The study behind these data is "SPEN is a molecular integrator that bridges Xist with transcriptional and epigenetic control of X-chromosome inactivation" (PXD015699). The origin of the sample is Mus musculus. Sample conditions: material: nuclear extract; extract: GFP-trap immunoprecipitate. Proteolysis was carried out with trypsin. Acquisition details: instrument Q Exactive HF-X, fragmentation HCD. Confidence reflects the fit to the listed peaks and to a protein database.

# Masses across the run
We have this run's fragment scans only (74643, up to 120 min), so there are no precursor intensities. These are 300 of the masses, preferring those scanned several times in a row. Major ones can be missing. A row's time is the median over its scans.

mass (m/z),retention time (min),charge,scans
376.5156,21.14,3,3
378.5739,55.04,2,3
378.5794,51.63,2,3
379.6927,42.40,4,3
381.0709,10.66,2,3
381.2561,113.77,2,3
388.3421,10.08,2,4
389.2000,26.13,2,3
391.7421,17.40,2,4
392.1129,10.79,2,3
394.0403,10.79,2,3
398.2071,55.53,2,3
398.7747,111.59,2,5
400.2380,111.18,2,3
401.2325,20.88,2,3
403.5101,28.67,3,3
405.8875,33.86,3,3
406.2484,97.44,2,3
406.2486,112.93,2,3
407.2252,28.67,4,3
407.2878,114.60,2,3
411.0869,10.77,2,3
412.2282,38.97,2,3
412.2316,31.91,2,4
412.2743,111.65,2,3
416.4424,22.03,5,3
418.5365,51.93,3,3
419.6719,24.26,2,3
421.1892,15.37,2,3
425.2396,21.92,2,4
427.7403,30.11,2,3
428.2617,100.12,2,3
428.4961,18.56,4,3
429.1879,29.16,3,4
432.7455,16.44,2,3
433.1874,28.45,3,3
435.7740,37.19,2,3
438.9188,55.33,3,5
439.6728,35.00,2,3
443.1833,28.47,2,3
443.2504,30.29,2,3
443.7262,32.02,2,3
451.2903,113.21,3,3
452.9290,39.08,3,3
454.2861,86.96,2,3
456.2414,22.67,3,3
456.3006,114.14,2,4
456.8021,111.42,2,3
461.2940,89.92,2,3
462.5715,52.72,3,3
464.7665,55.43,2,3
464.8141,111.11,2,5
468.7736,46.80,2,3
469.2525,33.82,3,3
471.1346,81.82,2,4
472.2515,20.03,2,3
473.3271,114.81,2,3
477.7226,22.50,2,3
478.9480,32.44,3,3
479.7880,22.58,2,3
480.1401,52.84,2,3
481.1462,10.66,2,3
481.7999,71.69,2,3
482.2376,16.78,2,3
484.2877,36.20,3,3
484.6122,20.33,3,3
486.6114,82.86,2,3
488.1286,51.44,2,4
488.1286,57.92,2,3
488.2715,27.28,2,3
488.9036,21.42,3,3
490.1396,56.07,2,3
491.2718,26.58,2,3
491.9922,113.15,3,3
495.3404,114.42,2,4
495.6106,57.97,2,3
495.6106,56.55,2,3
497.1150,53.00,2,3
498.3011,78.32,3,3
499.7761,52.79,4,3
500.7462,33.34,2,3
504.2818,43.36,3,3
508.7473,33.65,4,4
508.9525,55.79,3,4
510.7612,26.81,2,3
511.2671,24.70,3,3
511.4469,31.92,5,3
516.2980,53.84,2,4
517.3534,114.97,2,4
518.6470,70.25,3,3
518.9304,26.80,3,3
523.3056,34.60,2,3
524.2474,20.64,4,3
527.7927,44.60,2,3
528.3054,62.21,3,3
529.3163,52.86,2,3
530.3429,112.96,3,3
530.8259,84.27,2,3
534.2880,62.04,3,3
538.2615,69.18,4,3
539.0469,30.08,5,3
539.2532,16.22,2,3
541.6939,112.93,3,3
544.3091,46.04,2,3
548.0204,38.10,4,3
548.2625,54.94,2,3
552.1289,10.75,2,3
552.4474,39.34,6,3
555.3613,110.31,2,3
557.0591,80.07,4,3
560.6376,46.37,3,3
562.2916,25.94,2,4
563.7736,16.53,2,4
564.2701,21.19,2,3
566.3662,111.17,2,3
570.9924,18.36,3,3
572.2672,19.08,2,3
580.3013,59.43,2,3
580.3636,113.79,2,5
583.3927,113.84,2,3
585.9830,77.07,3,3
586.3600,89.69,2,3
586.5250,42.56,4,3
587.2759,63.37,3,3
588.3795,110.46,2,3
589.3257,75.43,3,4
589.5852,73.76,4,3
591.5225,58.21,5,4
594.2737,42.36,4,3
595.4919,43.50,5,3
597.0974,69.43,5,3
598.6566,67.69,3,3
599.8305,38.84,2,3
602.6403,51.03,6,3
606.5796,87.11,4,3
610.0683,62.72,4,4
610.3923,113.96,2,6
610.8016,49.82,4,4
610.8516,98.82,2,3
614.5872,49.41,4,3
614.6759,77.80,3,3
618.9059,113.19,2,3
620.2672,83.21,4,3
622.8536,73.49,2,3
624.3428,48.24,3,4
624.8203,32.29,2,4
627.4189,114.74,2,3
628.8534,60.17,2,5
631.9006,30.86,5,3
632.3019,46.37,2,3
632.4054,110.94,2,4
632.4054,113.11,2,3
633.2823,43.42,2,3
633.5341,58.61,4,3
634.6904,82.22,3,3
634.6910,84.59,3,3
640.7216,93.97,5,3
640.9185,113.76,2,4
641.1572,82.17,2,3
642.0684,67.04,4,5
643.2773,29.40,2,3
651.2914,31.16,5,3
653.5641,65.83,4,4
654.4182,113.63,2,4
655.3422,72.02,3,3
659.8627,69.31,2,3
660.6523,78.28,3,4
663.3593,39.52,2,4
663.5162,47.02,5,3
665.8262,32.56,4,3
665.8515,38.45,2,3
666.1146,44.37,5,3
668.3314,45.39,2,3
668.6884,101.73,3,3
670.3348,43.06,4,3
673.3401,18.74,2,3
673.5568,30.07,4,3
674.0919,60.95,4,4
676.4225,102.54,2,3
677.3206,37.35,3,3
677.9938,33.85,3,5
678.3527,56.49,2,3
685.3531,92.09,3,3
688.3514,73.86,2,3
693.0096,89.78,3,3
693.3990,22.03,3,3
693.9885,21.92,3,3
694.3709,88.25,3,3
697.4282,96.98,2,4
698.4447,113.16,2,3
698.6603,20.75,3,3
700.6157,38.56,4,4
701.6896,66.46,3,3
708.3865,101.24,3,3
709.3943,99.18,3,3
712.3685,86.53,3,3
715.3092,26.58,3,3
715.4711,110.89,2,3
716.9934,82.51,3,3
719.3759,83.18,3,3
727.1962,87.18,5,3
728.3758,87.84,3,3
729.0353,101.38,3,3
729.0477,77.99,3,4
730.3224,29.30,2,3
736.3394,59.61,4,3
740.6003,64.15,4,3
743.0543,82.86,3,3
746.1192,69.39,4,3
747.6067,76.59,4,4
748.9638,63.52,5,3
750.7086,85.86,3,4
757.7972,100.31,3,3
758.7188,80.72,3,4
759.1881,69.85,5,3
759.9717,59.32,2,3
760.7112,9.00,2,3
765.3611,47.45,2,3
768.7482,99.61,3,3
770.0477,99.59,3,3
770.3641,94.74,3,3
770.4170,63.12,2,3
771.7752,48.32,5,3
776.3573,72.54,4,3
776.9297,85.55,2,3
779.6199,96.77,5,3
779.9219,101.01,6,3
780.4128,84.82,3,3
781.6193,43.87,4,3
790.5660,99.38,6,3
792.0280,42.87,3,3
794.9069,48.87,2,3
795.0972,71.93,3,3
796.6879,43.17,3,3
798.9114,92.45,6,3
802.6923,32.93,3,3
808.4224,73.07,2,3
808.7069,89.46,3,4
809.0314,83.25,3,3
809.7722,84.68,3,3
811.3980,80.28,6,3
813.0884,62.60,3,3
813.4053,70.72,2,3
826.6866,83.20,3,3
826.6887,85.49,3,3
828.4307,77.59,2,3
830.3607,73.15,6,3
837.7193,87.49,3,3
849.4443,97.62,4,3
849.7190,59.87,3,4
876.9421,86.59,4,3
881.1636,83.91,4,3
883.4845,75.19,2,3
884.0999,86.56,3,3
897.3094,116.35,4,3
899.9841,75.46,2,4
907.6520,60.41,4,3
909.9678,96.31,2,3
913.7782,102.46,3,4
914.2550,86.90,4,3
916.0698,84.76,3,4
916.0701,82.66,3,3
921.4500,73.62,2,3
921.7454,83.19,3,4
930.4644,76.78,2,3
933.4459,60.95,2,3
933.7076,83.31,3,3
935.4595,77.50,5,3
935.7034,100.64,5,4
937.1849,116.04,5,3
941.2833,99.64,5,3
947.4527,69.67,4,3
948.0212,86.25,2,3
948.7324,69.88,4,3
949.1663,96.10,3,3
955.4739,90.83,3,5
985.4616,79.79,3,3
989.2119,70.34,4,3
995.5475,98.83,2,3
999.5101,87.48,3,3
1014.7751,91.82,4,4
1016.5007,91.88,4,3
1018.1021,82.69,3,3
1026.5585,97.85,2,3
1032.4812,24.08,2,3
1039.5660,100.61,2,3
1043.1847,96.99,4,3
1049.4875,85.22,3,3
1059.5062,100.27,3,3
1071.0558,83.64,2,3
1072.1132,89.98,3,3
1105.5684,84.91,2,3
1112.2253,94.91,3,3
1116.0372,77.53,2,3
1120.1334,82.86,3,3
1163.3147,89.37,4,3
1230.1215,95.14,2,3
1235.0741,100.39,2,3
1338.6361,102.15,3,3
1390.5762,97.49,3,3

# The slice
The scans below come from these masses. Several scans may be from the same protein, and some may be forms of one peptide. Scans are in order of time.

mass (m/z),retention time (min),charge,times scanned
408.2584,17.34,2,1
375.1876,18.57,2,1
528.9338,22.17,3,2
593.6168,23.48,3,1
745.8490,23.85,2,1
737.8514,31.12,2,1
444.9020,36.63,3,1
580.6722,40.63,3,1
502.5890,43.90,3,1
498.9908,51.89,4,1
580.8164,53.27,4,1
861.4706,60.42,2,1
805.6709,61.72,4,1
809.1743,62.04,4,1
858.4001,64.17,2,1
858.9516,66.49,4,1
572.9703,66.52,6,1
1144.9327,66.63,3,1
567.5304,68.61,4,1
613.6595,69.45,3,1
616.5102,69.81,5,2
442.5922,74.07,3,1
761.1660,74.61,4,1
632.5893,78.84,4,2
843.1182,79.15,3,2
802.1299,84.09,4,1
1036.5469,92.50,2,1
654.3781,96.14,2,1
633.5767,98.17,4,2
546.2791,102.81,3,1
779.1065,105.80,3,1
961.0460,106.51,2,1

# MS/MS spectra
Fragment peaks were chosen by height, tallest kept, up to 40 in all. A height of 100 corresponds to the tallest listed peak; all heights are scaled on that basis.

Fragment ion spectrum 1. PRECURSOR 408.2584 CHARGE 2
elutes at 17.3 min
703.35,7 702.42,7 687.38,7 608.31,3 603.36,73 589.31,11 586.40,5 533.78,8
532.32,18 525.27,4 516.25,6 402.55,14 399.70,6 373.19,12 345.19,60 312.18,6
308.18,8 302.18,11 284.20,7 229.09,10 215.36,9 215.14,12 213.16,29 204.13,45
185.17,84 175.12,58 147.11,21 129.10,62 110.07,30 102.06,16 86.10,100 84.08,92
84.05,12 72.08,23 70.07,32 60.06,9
Sequence: LVAATGKR - probable, 90%
Matched peaks: 175.12 = y(1); 532.32 = y(5); 603.36 = y(6); 302.18 = y(6)++; 702.42 = y(7); 213.16 = b(2); 284.20 = b(3); 185.17 = a(2); 72.08 = V immonium; 84.08 = K-NH3 immonium; 86.10 = L/I immonium

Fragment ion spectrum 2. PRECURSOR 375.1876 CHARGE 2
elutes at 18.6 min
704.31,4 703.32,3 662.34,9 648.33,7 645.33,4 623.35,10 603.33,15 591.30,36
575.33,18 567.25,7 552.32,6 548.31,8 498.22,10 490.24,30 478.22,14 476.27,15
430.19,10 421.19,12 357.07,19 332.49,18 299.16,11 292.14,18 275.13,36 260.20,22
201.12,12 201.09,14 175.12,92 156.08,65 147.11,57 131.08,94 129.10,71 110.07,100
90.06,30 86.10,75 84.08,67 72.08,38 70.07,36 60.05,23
Sequence: SADSELK - secure, 98%
Matched peaks: 147.11 = y(1); 260.20 = y(2); 476.27 = y(4); 591.30 = y(5); 662.34 = y(6); 129.10 = y(1)-H2O; 60.05 = a(1); 131.08 = a(2); 84.08 = K-NH3 immonium; 86.10 = L/I immonium

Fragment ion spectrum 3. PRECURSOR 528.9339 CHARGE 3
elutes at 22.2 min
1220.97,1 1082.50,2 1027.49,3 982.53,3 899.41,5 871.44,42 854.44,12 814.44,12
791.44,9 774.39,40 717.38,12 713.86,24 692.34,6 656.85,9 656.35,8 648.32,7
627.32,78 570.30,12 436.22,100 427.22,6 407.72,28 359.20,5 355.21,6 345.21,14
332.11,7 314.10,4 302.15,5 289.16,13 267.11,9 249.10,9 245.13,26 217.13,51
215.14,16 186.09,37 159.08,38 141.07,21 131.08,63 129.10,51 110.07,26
Sequence: SADSELKHSTPSPTK - probable, 90%
Matched peaks: 345.21 = y(3); 717.38 = y(7); 854.44 = y(8); 982.53 = y(9); 656.35 = y(12)++; 713.86 = y(13)++; 159.08 = b(2); 129.10 = y(1)-H2O; 141.07 = b(2)-H2O; 131.08 = a(2); 314.10 = DSE-H2O internal; 332.11 = DSE internal; 110.07 = H immonium; 656.85 = y(12)++ isotope

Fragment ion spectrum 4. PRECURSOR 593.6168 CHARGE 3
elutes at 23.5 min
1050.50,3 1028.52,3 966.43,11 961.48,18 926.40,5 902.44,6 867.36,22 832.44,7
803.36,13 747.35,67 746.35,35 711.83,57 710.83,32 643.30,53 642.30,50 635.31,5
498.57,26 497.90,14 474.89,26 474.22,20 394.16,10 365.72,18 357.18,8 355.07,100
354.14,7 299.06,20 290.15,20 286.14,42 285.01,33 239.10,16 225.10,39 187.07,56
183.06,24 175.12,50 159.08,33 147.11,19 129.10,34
Sequence: DAVAHCHEADRNTALR - probable, 90%
Matched peaks: 175.12 = y(1); 365.72 = y(6)++; 643.30 = y(11)++; 711.83 = y(12)++; 747.35 = y(13)++; 498.57 = y(13)+++; 187.07 = b(2); 286.14 = b(3); 357.18 = b(4); 1028.52 = y(9)-NH3; 159.08 = a(2)

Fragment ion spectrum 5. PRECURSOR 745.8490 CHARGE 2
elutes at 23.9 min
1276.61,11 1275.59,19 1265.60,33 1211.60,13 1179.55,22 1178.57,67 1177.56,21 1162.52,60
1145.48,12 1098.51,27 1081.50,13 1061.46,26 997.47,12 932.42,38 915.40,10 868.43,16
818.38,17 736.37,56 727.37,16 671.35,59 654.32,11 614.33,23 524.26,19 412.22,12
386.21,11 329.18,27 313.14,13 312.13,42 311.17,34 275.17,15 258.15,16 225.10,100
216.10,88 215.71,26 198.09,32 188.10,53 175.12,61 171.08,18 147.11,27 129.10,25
Sequence: NTLTENM[+15.9949]GPNQQK - secure, 99%
Matched peaks: 147.11 = y(1); 275.17 = y(2); 614.33 = y(5); 671.35 = y(6); 818.38 = y(7); 932.42 = y(8); 1061.46 = y(9); 1162.52 = y(10); 1275.59 = y(11); 216.10 = b(2); 329.18 = b(3); 129.10 = y(1)-H2O; 258.15 = y(2)-NH3; 386.21 = y(3)-NH3; 654.32 = y(6)-NH3; 868.43 = y(8)-CH4SO; 915.40 = y(8)-NH3; 997.47 = y(9)-CH4SO; 1098.51 = y(10)-CH4SO; 1145.48 = y(10)-NH3; 1211.60 = y(11)-CH4SO; 198.09 = b(2)-H2O; 311.17 = b(3)-H2O; 412.22 = b(4)-H2O; 188.10 = a(2)

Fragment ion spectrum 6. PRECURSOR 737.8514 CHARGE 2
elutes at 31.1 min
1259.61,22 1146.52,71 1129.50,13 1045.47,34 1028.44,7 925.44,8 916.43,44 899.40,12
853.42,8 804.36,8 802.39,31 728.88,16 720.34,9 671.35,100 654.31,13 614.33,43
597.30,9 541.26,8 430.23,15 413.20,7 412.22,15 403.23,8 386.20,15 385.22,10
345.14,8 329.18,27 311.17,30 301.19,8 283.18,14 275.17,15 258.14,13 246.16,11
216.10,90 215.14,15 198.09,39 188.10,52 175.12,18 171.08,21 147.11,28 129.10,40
Against scan 5, this peptide measures about 16.00 Da lighter. Recurring here: scan 5's b(2), b(3), y(1), y(2), y(5) and y(6). Shifted by that mass: that scan's y(7) to 802.39, y(8) to 916.43, y(9) to 1045.47, y(10) to 1146.52, y(11) to 1259.61.
Sequence: NTLTENMGPNQQK - secure, 99%
Matched peaks: 147.11 = y(1); 275.17 = y(2); 403.23 = y(3); 614.33 = y(5); 671.35 = y(6); 802.39 = y(7); 916.43 = y(8); 1045.47 = y(9); 1146.52 = y(10); 1259.61 = y(11); 216.10 = b(2); 329.18 = b(3); 430.23 = b(4); 804.36 = b(7); 129.10 = y(1)-H2O; 258.14 = y(2)-NH3; 385.22 = y(3)-H2O; 386.20 = y(3)-NH3; 597.30 = y(5)-NH3; 899.40 = y(8)-NH3; 1028.44 = y(9)-NH3; 1129.50 = y(10)-NH3; 198.09 = b(2)-H2O; 311.17 = b(3)-H2O; 412.22 = b(4)-H2O; 413.20 = b(4)-NH3; 541.26 = b(5)-H2O; 188.10 = a(2); 301.19 = a(3); 215.14 = TL internal; 345.14 = TEN internal

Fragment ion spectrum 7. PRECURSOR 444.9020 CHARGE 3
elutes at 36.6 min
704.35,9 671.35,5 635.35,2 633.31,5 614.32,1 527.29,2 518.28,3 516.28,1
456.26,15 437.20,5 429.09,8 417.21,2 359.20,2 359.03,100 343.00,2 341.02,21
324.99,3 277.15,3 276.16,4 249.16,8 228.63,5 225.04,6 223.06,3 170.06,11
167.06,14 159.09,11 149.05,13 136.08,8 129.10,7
Sequence: YIASVQGSAPSPR - secure, 99%
Matched peaks: 456.26 = y(4); 228.63 = y(4)++; 527.29 = y(5); 614.32 = y(6); 671.35 = y(7); 277.15 = b(2); 417.21 = b(4)-H2O; 516.28 = b(5)-H2O; 249.16 = a(2); 136.08 = Y immonium

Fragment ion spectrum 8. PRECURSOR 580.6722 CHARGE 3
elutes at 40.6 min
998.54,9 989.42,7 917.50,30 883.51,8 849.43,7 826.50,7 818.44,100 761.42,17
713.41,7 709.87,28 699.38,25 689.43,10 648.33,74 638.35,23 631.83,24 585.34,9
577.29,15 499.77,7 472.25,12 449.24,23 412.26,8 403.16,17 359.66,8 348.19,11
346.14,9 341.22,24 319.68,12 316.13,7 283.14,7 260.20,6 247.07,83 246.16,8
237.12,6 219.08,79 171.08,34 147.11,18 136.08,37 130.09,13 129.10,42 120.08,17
Sequence: RSVELNPTQKDLVLK - probable, 90%
Matched peaks: 147.11 = y(1); 260.20 = y(2); 472.25 = b(4); 585.34 = b(5); 699.38 = b(6); 129.10 = y(1)-H2O; 130.09 = y(1)-NH3; 826.50 = y(7)-NH3
Probable second peptide in the scan: FKQEPEDDLPEAPPK/3 at m/z 580.62, with 341.22 = y(3); 412.26 = y(4); 638.35 = y(6); 989.42 = b(8)

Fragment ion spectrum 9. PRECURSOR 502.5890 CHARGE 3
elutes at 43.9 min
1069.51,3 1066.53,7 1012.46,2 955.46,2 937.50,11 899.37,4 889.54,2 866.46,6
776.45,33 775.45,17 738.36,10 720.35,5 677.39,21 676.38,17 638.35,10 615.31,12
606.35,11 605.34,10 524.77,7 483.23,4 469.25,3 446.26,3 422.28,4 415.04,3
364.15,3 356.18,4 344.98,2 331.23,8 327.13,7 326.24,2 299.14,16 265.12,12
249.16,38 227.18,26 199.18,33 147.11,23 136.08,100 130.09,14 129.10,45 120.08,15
Sequence: LYYEAKEYDLAK - secure, 99%
Matched peaks: 147.11 = y(1); 331.23 = y(3); 446.26 = y(4); 738.36 = y(6); 866.46 = y(7); 937.50 = y(8); 469.25 = y(8)++; 1066.53 = y(9); 356.18 = y(9)+++; 615.31 = y(10)++; 129.10 = y(1)-H2O; 130.09 = y(1)-NH3; 720.35 = y(6)-H2O; 524.77 = y(9)-H2O++; 249.16 = a(2); 299.14 = YY-CO internal; 327.13 = YY internal; 364.15 = YEA internal; 136.08 = Y immonium

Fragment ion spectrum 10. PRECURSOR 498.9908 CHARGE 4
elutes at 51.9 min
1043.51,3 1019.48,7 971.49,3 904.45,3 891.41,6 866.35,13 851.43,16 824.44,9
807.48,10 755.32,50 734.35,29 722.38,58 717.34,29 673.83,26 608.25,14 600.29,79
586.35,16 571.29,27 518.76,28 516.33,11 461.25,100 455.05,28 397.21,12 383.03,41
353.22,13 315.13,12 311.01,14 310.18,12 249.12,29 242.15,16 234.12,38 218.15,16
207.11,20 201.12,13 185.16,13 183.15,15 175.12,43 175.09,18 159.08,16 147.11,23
Sequence: TGSSLNSFYDQREYIGR - secure, 99%
Matched peaks: 175.12 = y(1); 461.25 = y(7)++; 518.76 = y(8)++; 600.29 = y(9)++; 673.83 = y(10)++; 717.34 = y(11)++; 159.08 = b(2); 315.13 = b(4)-H2O

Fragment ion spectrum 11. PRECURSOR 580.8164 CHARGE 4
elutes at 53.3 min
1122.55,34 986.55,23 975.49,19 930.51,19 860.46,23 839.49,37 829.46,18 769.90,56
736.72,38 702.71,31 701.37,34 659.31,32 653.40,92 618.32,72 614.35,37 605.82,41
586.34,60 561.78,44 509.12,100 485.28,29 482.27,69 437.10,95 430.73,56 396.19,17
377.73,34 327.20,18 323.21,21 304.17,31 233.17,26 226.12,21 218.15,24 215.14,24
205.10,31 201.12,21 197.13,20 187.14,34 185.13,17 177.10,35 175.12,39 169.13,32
Sequence: LTSRQPVGFVIFDSRAGAEAAK - probable, 90%
Matched peaks: 218.15 = y(2); 860.46 = y(9); 430.73 = y(9)++; 975.49 = y(10); 1122.55 = y(11); 561.78 = y(11)++; 618.32 = y(12)++; 769.90 = y(15)++; 702.71 = y(20)+++; 215.14 = b(2); 586.34 = b(5); 986.55 = b(9); 201.12 = y(2)-NH3; 197.13 = b(2)-H2O; 187.14 = a(2); 304.17 = VGF internal

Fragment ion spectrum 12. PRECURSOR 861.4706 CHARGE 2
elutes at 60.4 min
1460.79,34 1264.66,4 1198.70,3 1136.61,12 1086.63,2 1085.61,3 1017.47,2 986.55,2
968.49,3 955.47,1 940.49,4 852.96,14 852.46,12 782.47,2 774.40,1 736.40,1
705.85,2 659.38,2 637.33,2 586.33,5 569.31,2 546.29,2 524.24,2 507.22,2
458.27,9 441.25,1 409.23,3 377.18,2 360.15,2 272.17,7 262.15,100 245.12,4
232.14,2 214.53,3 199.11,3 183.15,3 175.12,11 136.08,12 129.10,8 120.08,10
Relative to scan 11, the neutral mass is about 598.31 Da lighter. Recurring here: that scan's b(5) and b(9). Moved by the same mass: that scan's y(9) to 262.15 (y(2) here), y(10) to 377.18 (y(3) here), y(11) to 524.24 (y(4) here).
Sequence: LTSRQPVGFVIFDSR - secure, 99%
Matched peaks: 175.12 = y(1); 262.15 = y(2); 377.18 = y(3); 524.24 = y(4); 637.33 = y(5); 736.40 = y(6); 940.49 = y(8); 1136.61 = y(10); 1264.66 = y(11); 458.27 = b(4); 586.33 = b(5); 986.55 = b(9); 1085.61 = b(10); 1198.70 = b(11); 1460.79 = b(13); 774.40 = b(14)++; 245.12 = y(2)-NH3; 360.15 = y(3)-NH3; 507.22 = y(4)-NH3; 441.25 = b(4)-NH3; 569.31 = b(5)-NH3; 852.46 = p-H2O++; 852.96 = p-NH3++; 120.08 = F immonium

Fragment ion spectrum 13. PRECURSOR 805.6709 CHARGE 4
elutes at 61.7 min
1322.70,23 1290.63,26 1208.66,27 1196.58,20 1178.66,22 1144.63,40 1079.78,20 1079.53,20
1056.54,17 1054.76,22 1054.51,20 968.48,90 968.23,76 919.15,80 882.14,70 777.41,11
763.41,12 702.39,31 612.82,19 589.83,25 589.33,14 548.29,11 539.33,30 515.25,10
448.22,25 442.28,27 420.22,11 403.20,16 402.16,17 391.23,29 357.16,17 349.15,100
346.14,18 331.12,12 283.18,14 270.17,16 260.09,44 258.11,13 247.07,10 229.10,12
Sequence: SNFVQPMQGEVIRPPLTTPAHTTQPTPFK - probable, 90%
Matched peaks: 391.23 = y(3); 589.33 = y(5); 1056.54 = y(9); 612.82 = y(11)++; 1144.63 = y(21)++; 763.41 = y(21)+++; 1208.66 = y(22)++; 1322.70 = y(24)++; 882.14 = y(24)+++; 349.15 = b(3); 448.22 = b(4); 420.22 = a(4); 357.16 = QPM internal

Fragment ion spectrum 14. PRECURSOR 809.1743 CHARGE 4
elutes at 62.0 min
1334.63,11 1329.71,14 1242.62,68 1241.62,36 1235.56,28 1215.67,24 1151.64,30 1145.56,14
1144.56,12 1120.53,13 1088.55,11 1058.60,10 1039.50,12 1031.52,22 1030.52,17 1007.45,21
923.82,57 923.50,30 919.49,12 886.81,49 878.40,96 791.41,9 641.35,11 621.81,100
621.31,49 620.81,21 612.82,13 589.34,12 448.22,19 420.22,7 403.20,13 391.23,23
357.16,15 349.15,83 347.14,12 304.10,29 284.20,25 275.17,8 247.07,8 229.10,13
Sequence: SNFVQPMQGEVIR[+14.0157]PPLTTPAHTTQPTPFK - outside chance, 35%; something else - favoured, 65%
Matched peaks: 391.23 = y(3); 589.34 = y(5); 919.49 = y(8); 612.82 = y(11)++; 1058.60 = y(19)++; 1151.64 = y(21)++; 1215.67 = y(22)++; 1329.71 = y(24)++; 886.81 = y(24)+++; 349.15 = b(3); 448.22 = b(4); 420.22 = a(4); 357.16 = QPM internal

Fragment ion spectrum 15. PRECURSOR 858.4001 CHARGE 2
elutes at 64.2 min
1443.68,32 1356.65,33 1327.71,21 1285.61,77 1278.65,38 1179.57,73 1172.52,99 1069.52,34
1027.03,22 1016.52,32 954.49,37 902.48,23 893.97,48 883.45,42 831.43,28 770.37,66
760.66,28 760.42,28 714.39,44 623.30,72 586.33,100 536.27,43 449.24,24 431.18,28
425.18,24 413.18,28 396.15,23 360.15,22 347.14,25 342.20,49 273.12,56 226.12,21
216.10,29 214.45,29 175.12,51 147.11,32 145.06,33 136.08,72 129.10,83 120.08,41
Sequence: SGQSALCDALFSSQSSK - secure, 99%
Matched peaks: 147.11 = y(1); 449.24 = y(4); 536.27 = y(5); 623.30 = y(6); 770.37 = y(7); 883.45 = y(8); 954.49 = y(9); 1069.52 = y(10); 1172.52 = y(11); 1285.61 = y(12); 1356.65 = y(13); 1443.68 = y(14); 145.06 = b(2); 273.12 = b(3); 360.15 = b(4); 431.18 = b(5); 129.10 = y(1)-H2O; 413.18 = b(5)-H2O; 216.10 = QS internal; 120.08 = F immonium

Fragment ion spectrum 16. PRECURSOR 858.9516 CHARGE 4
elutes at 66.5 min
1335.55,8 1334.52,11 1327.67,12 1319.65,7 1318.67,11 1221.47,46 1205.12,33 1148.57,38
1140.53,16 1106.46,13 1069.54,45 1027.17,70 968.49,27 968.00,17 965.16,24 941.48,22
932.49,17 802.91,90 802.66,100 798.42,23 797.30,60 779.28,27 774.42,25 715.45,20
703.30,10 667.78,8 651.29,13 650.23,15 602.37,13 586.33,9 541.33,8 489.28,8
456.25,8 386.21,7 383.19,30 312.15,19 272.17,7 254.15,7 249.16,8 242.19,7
Sequence: LIKGEAGQNLLETMAHDRLSQSGHMLLNLSR - probable, 90%
Matched peaks: 489.28 = y(4); 602.37 = y(5); 715.45 = y(6); 932.49 = y(16)++; 968.00 = y(17)++; 1148.57 = y(20)++; 1205.12 = y(21)++; 1318.67 = y(23)++; 1069.54 = y(29)+++; 541.33 = b(5); 456.25 = b(9)++; 798.42 = b(22)+++; 968.49 = y(17)++ isotope

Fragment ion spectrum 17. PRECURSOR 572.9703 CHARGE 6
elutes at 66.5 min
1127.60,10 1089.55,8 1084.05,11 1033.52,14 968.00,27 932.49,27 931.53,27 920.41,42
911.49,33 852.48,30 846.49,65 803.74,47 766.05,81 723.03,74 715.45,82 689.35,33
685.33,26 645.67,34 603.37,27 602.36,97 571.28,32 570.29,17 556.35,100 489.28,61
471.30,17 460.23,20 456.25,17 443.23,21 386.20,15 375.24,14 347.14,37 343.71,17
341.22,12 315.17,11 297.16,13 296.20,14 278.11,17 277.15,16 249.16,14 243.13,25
The same neutral mass as scan 16, in a different charge state and at about the same time. The peaks in common include scan 16's b(9)++, y(4), y(5), y(6), y(16)++ and y(17)++.
Sequence: LIKGEAGQNLLETMAHDRLSQSGHMLLNLSR - probable, 90%
Matched peaks: 375.24 = y(3); 489.28 = y(4); 602.36 = y(5); 715.45 = y(6); 846.49 = y(7); 1127.60 = y(10); 932.49 = y(16)++; 968.00 = y(17)++; 645.67 = y(17)+++; 1033.52 = y(18)++; 689.35 = y(18)+++; 1084.05 = y(19)++; 723.03 = y(19)+++; 766.05 = y(20)+++; 803.74 = y(21)+++; 911.49 = b(9); 456.25 = b(9)++; 243.13 = LE internal; 297.16 = KGE-H2O internal; 315.17 = KGE internal; 341.22 = NLL internal; 386.20 = KGEA internal

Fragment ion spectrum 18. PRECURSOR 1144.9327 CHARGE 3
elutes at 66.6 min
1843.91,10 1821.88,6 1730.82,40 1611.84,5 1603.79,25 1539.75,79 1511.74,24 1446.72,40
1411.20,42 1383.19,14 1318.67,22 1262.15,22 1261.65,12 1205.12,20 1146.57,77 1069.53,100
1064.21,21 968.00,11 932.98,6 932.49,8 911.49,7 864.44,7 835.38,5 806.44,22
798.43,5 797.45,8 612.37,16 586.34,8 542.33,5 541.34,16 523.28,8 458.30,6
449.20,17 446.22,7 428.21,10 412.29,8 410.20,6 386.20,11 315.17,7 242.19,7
Same neutral mass as scan 16, at another charge and at about the same time. Shared peaks include scan 16's b(5), y(16)++, y(17)++, y(21)++ and y(23)++.
Sequence: LIKGEAGQNLLETMAHDRLSQSGHMLLNLSR - probable, 90%
Matched peaks: 806.44 = y(14)++; 932.49 = y(16)++; 968.00 = y(17)++; 1205.12 = y(21)++; 1261.65 = y(22)++; 1318.67 = y(23)++; 1411.20 = y(25)++; 1446.72 = y(26)++; 1539.75 = y(28)++; 1603.79 = y(29)++; 412.29 = b(4); 541.34 = b(5); 612.37 = b(6); 797.45 = b(8); 911.49 = b(9); 242.19 = IK internal; 315.17 = KGE internal; 386.20 = KGEA internal; 1262.15 = y(22)++ isotope

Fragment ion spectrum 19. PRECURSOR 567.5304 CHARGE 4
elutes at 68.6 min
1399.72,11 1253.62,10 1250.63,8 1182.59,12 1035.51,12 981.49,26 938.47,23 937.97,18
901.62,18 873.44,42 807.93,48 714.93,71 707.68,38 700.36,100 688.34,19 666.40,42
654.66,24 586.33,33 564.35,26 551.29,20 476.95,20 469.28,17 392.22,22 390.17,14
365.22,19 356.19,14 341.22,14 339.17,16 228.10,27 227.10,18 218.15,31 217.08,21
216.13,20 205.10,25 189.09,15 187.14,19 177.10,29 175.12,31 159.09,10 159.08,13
Sequence: FGTSEMSKPFRIGFEGMFAK - probable, 90%
Matched peaks: 218.15 = y(2); 365.22 = y(3); 1399.72 = y(12); 700.36 = y(12)++; 807.93 = y(14)++; 873.44 = y(15)++; 937.97 = y(16)++; 981.49 = y(17)++; 654.66 = y(17)+++; 688.34 = y(18)+++; 205.10 = b(2); 177.10 = a(2); 159.08 = GT internal; 189.09 = TS internal; 216.13 = SK internal; 217.08 = SE internal; 938.47 = y(16)++ isotope

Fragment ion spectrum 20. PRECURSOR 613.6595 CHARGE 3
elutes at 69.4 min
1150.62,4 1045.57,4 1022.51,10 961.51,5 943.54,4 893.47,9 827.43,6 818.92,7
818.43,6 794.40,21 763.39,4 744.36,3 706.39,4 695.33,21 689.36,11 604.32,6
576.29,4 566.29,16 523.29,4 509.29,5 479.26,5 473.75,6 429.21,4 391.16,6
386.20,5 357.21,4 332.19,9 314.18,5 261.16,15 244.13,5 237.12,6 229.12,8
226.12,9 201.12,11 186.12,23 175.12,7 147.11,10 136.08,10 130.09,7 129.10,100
Sequence: GKQDFLKEVVESFANK - secure, 99%
Matched peaks: 147.11 = y(1); 261.16 = y(2); 332.19 = y(3); 479.26 = y(4); 566.29 = y(5); 695.33 = y(6); 794.40 = y(7); 893.47 = y(8); 1022.51 = y(9); 1150.62 = y(10); 763.39 = y(13)++; 827.43 = y(14)++; 186.12 = b(2); 314.18 = b(3); 429.21 = b(4); 689.36 = b(6); 473.75 = b(8)++; 1045.57 = b(9); 523.29 = b(9)++; 129.10 = y(1)-H2O; 130.09 = y(1)-NH3; 244.13 = y(2)-NH3; 818.43 = y(14)-H2O++; 818.92 = y(14)-NH3++; 201.12 = EV-CO internal; 229.12 = EV internal; 357.21 = KEV internal; 391.16 = QDF internal

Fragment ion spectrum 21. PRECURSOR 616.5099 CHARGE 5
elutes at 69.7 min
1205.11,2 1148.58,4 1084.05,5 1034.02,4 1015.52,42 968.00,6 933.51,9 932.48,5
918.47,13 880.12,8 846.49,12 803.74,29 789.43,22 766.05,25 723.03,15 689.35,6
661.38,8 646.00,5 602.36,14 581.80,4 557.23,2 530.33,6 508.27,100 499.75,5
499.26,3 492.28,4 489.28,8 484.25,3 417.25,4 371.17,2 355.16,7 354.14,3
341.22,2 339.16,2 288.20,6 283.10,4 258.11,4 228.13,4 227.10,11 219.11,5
Relative to scan 18, this peptide measures about 354.26 Da lighter. Shared peaks include scan 18's y(16)++, y(17)++ and y(21)++. Shifted by that mass: that scan's b(6) to 258.11 (b(3) here), b(9) to 557.23 (b(6) here).
Sequence: GEAGQNLLETMAHDRLSQSGHMLLNLSR - probable, 90%
Matched peaks: 489.28 = y(4); 602.36 = y(5); 846.49 = y(7); 492.28 = y(8)++; 932.48 = y(16)++; 968.00 = y(17)++; 689.35 = y(18)+++; 1084.05 = y(19)++; 723.03 = y(19)+++; 1148.58 = y(20)++; 766.05 = y(20)+++; 1205.11 = y(21)++; 803.74 = y(21)+++; 258.11 = b(3); 557.23 = b(6); 341.22 = NLL internal; 371.17 = AGQN internal
Probable second peptide in the scan: AFPEQMLELR/2 at m/z 617.32, with 219.11 = b(2); 288.20 = y(2); 417.25 = y(3); 530.33 = y(4); 789.43 = y(6); 918.47 = y(7); 1015.52 = y(8)

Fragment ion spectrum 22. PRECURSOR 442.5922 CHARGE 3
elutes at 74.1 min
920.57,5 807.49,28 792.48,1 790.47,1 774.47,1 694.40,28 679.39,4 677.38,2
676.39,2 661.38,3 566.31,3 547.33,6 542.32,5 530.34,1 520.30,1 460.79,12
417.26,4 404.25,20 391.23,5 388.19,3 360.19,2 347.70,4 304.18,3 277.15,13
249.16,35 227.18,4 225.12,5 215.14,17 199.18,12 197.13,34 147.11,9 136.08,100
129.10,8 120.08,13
Sequence: ELYLLFRPFK - secure, 99%
Matched peaks: 147.11 = y(1); 391.23 = y(3); 547.33 = y(4); 694.40 = y(5); 347.70 = y(5)++; 807.49 = y(6); 404.25 = y(6)++; 920.57 = y(7); 460.79 = y(7)++; 542.32 = y(8)++; 129.10 = y(1)-H2O; 277.15 = y(2)-NH3; 677.38 = y(5)-NH3; 225.12 = b(2)-H2O; 388.19 = b(3)-H2O; 215.14 = a(2); 199.18 = LL-CO internal; 227.18 = LL internal; 304.18 = FR internal; 417.26 = LFR internal; 530.34 = LLFR internal; 120.08 = F immonium; 136.08 = Y immonium

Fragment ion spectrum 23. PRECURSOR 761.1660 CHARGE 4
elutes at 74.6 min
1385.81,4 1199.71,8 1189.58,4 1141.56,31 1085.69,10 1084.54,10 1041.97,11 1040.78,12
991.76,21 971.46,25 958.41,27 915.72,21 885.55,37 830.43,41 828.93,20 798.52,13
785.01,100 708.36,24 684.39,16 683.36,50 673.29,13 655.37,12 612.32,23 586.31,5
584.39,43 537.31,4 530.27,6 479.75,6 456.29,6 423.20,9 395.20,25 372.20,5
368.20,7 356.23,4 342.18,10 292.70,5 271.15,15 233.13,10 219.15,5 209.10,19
Sequence: AHNGSLQHLTWLGLQWNSLSTLPAIRK - probable, 90%
Matched peaks: 584.39 = y(5); 292.70 = y(5)++; 798.52 = y(7); 885.55 = y(8); 1199.71 = y(11); 209.10 = b(2); 423.20 = b(8)++; 479.75 = b(9)++; 530.27 = b(10)++; 708.36 = b(13)++; 828.93 = b(15)++; 684.39 = y(12)-H2O++

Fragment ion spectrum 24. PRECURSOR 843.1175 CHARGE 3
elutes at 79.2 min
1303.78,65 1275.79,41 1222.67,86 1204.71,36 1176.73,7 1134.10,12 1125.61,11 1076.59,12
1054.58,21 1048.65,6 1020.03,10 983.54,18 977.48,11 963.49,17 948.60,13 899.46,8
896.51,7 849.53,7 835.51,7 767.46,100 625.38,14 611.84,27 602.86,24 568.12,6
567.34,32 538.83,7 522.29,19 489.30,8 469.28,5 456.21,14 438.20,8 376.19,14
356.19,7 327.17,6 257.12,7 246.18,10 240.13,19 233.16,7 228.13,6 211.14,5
Sequence: LFDLIQSELYARPDDIHVNIR - probable, 90%
Matched peaks: 899.46 = y(15)++; 963.49 = y(16)++; 1020.03 = y(17)++; 1134.10 = y(19)++; 376.19 = b(3); 233.16 = a(2)

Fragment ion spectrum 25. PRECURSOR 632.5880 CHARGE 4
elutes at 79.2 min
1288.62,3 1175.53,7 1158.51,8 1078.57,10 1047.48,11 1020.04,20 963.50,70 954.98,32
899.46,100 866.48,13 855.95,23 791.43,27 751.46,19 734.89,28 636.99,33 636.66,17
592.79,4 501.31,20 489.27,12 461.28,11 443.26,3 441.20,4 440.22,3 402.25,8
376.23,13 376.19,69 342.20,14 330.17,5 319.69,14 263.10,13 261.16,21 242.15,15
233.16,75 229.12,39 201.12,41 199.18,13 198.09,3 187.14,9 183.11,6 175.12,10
Same neutral mass as scan 24, in a different charge state and at about the same time. The peaks in common include that scan's b(3), y(15)++, y(16)++ and y(17)++.
Sequence: LFDLIQSELYARPDDIHVNIR - secure, 99%
Matched peaks: 175.12 = y(1); 402.25 = y(3); 501.31 = y(4); 319.69 = y(5)++; 751.46 = y(6); 376.23 = y(6)++; 866.48 = y(7); 1078.57 = y(9); 734.89 = y(12)++; 791.43 = y(13)++; 855.95 = y(14)++; 899.46 = y(15)++; 963.50 = y(16)++; 1020.04 = y(17)++; 261.16 = b(2); 376.19 = b(3); 489.27 = b(4); 954.98 = y(16)-NH3++; 233.16 = a(2); 461.28 = a(4); 201.12 = DL-CO internal; 229.12 = DL internal; 242.15 = IQ internal; 263.10 = FD internal; 330.17 = SEL internal; 342.20 = DLI internal; 441.20 = PDDI internal

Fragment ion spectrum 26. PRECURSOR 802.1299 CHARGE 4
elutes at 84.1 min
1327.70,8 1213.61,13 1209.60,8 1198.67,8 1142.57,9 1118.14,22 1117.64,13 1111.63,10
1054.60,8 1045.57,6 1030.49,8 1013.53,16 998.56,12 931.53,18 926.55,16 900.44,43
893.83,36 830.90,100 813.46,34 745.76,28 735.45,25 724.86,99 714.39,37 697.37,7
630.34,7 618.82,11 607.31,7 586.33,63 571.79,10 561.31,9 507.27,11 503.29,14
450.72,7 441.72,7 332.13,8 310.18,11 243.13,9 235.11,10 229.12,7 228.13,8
Sequence: SFLGNDDIGNLDGQVPDPDDLARYDTGAVR - uncertain, 60%; something else - uncertain, 40%
Matched peaks: 503.29 = y(5); 561.31 = y(10)++; 618.82 = y(11)++; 724.86 = y(13)++; 830.90 = y(15)++; 1030.49 = y(19)++; 235.11 = b(2); 228.13 = GAV internal

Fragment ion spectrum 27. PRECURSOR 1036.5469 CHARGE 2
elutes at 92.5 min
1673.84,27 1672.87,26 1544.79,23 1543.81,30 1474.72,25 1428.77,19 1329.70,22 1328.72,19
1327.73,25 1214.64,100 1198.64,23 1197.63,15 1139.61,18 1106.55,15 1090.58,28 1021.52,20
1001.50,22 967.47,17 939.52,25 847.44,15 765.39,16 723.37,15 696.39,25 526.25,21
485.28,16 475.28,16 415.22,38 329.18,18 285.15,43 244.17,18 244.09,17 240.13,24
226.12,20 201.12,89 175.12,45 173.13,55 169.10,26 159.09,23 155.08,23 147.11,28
Sequence: TVVDIDTIGTFNVSSVLYK with an M+1 precursor - probable, 90%
Matched peaks: 147.11 = y(1); 696.39 = y(6); 1214.64 = y(11); 1327.73 = y(12); 1428.77 = y(13); 1543.81 = y(14); 201.12 = b(2); 415.22 = b(4); 1139.61 = y(10)-H2O; 1197.63 = y(11)-NH3; 173.13 = a(2)

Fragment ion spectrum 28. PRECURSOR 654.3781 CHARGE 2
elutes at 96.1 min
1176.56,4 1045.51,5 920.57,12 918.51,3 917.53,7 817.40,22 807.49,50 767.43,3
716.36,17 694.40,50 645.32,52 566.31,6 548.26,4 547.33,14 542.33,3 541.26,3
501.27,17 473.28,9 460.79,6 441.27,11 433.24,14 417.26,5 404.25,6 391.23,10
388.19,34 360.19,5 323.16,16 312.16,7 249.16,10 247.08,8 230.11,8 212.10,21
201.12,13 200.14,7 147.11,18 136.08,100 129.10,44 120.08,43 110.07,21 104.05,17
Compared with scan 22, the neutral mass is about 18.01 Da lighter. Shared peaks include scan 22's y(1), y(3), y(4), y(5), y(6), y(6)++, y(7) and y(7)++.
Sequence: [-18.0106]-ELYLLFRPFK - favoured, 75%; something else - outside chance, 25%
Matched peaks: 147.11 = y(1); 391.23 = y(3); 547.33 = y(4); 694.40 = y(5); 807.49 = y(6); 404.25 = y(6)++; 920.57 = y(7); 460.79 = y(7)++; 388.19 = b(3); 501.27 = b(4); 917.53 = b(7); 129.10 = y(1)-H2O; 360.19 = a(3); 473.28 = a(4); 417.26 = LFR internal; 120.08 = F immonium; 136.08 = Y immonium

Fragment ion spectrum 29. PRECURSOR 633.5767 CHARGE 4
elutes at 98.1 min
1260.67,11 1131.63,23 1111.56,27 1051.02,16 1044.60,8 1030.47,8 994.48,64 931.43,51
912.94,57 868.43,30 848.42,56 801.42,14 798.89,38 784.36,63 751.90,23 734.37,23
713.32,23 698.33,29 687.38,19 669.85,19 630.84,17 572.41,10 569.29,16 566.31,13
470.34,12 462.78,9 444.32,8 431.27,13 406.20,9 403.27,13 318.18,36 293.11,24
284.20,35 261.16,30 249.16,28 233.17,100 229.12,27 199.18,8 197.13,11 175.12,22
Sequence: FLGLLYEVEENIDKAVECYKR - secure, 99%
Matched peaks: 175.12 = y(1); 569.29 = y(4); 698.33 = y(5); 868.43 = y(7); 1111.56 = y(9); 669.85 = y(11)++; 734.37 = y(12)++; 798.89 = y(13)++; 848.42 = y(14)++; 912.94 = y(15)++; 994.48 = y(16)++; 1051.02 = y(17)++; 261.16 = b(2); 318.18 = b(3); 431.27 = b(4); 233.17 = a(2); 403.27 = a(4); 229.12 = EV internal; 284.20 = LGL internal; 293.11 = YE internal; 406.20 = LYE internal

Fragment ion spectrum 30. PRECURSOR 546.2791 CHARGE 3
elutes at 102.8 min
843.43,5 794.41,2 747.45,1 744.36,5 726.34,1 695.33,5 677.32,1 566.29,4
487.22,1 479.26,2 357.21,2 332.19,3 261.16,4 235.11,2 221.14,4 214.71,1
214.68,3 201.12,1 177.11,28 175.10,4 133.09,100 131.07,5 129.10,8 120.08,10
Compared with scan 20, this peptide measures about 202.14 Da lighter. The peaks in common include scan 20's y(2), y(3), y(4), y(5), y(6) and y(7). Moved by the same mass: scan 20's b(6) to 487.22 (b(4) here), b(9) to 843.43 (b(7) here).
Sequence: [-17.0265]-QDFLKEVVESFANK - secure, 99%
Matched peaks: 261.16 = y(2); 332.19 = y(3); 479.26 = y(4); 566.29 = y(5); 695.33 = y(6); 794.41 = y(7); 487.22 = b(4); 744.36 = b(6); 843.43 = b(7); 129.10 = y(1)-H2O; 677.32 = y(6)-H2O; 726.34 = b(6)-H2O; 357.21 = KEV internal; 120.08 = F immonium

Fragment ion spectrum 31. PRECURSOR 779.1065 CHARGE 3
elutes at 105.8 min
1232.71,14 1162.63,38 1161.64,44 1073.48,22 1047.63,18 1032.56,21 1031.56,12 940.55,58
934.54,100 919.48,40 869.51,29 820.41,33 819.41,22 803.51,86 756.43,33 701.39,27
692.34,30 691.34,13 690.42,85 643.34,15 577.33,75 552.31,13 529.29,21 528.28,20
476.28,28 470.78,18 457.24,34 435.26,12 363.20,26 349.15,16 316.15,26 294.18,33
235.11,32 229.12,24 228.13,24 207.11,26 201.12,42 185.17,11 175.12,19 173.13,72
Sequence: ATNKDLLLAYANLMLLTLSTR - secure, 99%
Matched peaks: 175.12 = y(1); 476.28 = y(4); 577.33 = y(5); 690.42 = y(6); 803.51 = y(7); 934.54 = y(8); 1047.63 = y(9); 1232.71 = y(11); 643.34 = b(6); 756.43 = b(7); 869.51 = b(8); 435.26 = b(8)++; 940.55 = b(9); 470.78 = b(9)++; 552.31 = b(10)++; 701.39 = b(13)++; 207.11 = AY-CO internal; 228.13 = NL internal; 229.12 = DL internal; 235.11 = AY internal; 349.15 = YAN internal
Probable second peptide in the scan: TVDLQDAEEAVELVQYAYFK/3 at m/z 777.72, with 201.12 = b(2); 294.18 = y(2); 316.15 = b(3); 457.24 = y(3); 528.28 = y(4); 819.41 = y(6); 1031.56 = y(8)

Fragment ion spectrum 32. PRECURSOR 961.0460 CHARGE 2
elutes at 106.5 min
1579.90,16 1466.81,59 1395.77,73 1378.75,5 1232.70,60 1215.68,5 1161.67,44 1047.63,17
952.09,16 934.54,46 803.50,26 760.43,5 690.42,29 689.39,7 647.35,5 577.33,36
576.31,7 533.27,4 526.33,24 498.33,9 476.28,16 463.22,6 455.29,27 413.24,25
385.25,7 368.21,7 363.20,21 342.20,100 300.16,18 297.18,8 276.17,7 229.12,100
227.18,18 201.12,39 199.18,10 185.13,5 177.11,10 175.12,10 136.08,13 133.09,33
Against scan 31, the neutral mass is about 414.22 Da lighter. Shared peaks include that scan's y(1), y(4), y(5), y(6), y(7), y(8), y(9) and y(11). Moved by the same mass: that scan's b(6) to 229.12 (b(2) here), b(7) to 342.20 (b(3) here), b(8) to 455.29 (b(4) here), b(9) to 526.33 (b(5) here).
Sequence: DLLLAYANLMLLTLSTR - secure, 99%
Matched peaks: 175.12 = y(1); 276.17 = y(2); 363.20 = y(3); 476.28 = y(4); 577.33 = y(5); 690.42 = y(6); 803.50 = y(7); 934.54 = y(8); 1047.63 = y(9); 1161.67 = y(10); 1232.70 = y(11); 1395.77 = y(12); 1466.81 = y(13); 1579.90 = y(14); 229.12 = b(2); 342.20 = b(3); 455.29 = b(4); 526.33 = b(5); 689.39 = b(6); 760.43 = b(7); 1215.68 = y(11)-NH3; 1378.75 = y(12)-NH3; 201.12 = a(2); 498.33 = a(5); 185.13 = LA internal; 199.18 = LL-CO internal; 227.18 = LL internal; 136.08 = Y immonium

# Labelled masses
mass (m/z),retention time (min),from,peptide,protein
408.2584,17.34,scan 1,LVAATGKR,Decr2
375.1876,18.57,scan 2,SADSELK,Ranbp2 (or a close relative)
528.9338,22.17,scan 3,SADSELKHSTPSPTK,Ranbp2
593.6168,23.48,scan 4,DAVAHCHEADRNTALR,Ranbp2
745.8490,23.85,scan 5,NTLTENM[+15.9949]GPNQQK,Ranbp2
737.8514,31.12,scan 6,NTLTENMGPNQQK,Ranbp2
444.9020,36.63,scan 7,YIASVQGSAPSPR,Ranbp2
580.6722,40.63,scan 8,RSVELNPTQKDLVLK,Ranbp2
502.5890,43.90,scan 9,LYYEAKEYDLAK,Ranbp2
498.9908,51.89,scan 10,TGSSLNSFYDQREYIGR,Ranbp2
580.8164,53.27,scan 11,LTSRQPVGFVIFDSRAGAEAAK,Rbpms2
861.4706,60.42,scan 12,LTSRQPVGFVIFDSR,Rbpms2
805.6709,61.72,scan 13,SNFVQPMQGEVIRPPLTTPAHTTQPTPFK,Ranbp2
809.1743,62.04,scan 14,SNFVQPMQGEVIR[+14.0157]PPLTTPAHTTQPTPFK (only a guess),"Ranbp2, if the peptide is right"
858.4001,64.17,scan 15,SGQSALCDALFSSQSSK,Ranbp2
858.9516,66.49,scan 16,LIKGEAGQNLLETMAHDRLSQSGHMLLNLSR,Ranbp2
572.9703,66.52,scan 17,LIKGEAGQNLLETMAHDRLSQSGHMLLNLSR,Ranbp2
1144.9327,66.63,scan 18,LIKGEAGQNLLETMAHDRLSQSGHMLLNLSR,Ranbp2
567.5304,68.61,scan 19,FGTSEMSKPFRIGFEGMFAK,Ranbp2
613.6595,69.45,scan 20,GKQDFLKEVVESFANK,Ranbp2
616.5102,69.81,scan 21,GEAGQNLLETMAHDRLSQSGHMLLNLSR,Ranbp2
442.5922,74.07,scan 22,ELYLLFRPFK,Rbpms2 (or a close relative)
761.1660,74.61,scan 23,AHNGSLQHLTWLGLQWNSLSTLPAIRK,Ranbp2
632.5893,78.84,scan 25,LFDLIQSELYARPDDIHVNIR,Ranbp2
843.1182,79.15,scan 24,LFDLIQSELYARPDDIHVNIR,Ranbp2
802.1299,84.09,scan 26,SFLGNDDIGNLDGQVPDPDDLARYDTGAVR (uncertain),"Ranbp2, if the peptide is right"
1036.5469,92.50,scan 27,TVVDIDTIGTFNVSSVLYK with an M+1 precursor,Decr2
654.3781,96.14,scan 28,[-18.0106]-ELYLLFRPFK (uncertain),"Rbpms2 (or a close relative), if the peptide is right"
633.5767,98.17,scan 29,FLGLLYEVEENIDKAVECYKR,Ranbp2
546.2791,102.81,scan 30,[-17.0265]-QDFLKEVVESFANK,Ranbp2
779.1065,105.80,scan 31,ATNKDLLLAYANLMLLTLSTR,Ranbp2
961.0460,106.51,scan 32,DLLLAYANLMLLTLSTR,Ranbp2

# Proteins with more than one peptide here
- Scans 1 and 27: 2 peptides of Peroxisomal 2,4-dienoyl-CoA reductase [(3E)-enoyl-CoA-producing] (Decr2, Q9WV68). These scans cover residues 72-79 and 132-150 of its 292 residues.
- Scans 2, 3, 4, 5, 6, 7, 8, 9, 10, 13, 15, 16, 17, 18, 19, 20, 21, 23, 24, 25, 29, 30, 31 and 32: 20 peptides of E3 SUMO-protein ligase RanBP2 (Ranbp2, Q9ERU9). These scans cover residues 11-23, 35-46, 65-99, 150-170, 183-198, 230-250, 333-396, 429-455, 585-601, 770-784, 1003-1031, 1103-1115 and 1538-1557 of its 3053 residues. 1 of the peptides could also come from a close relative. Scans 14 and 26 may belong here too.
- Scans 11, 12 and 22: 3 peptides of RNA-binding protein with multiple splicing 2 (Rbpms2, Q8VC52). These scans cover residues 40-49 and 58-79 of its 206 residues. 1 of the peptides could also come from a close relative. Scan 28 may belong here too.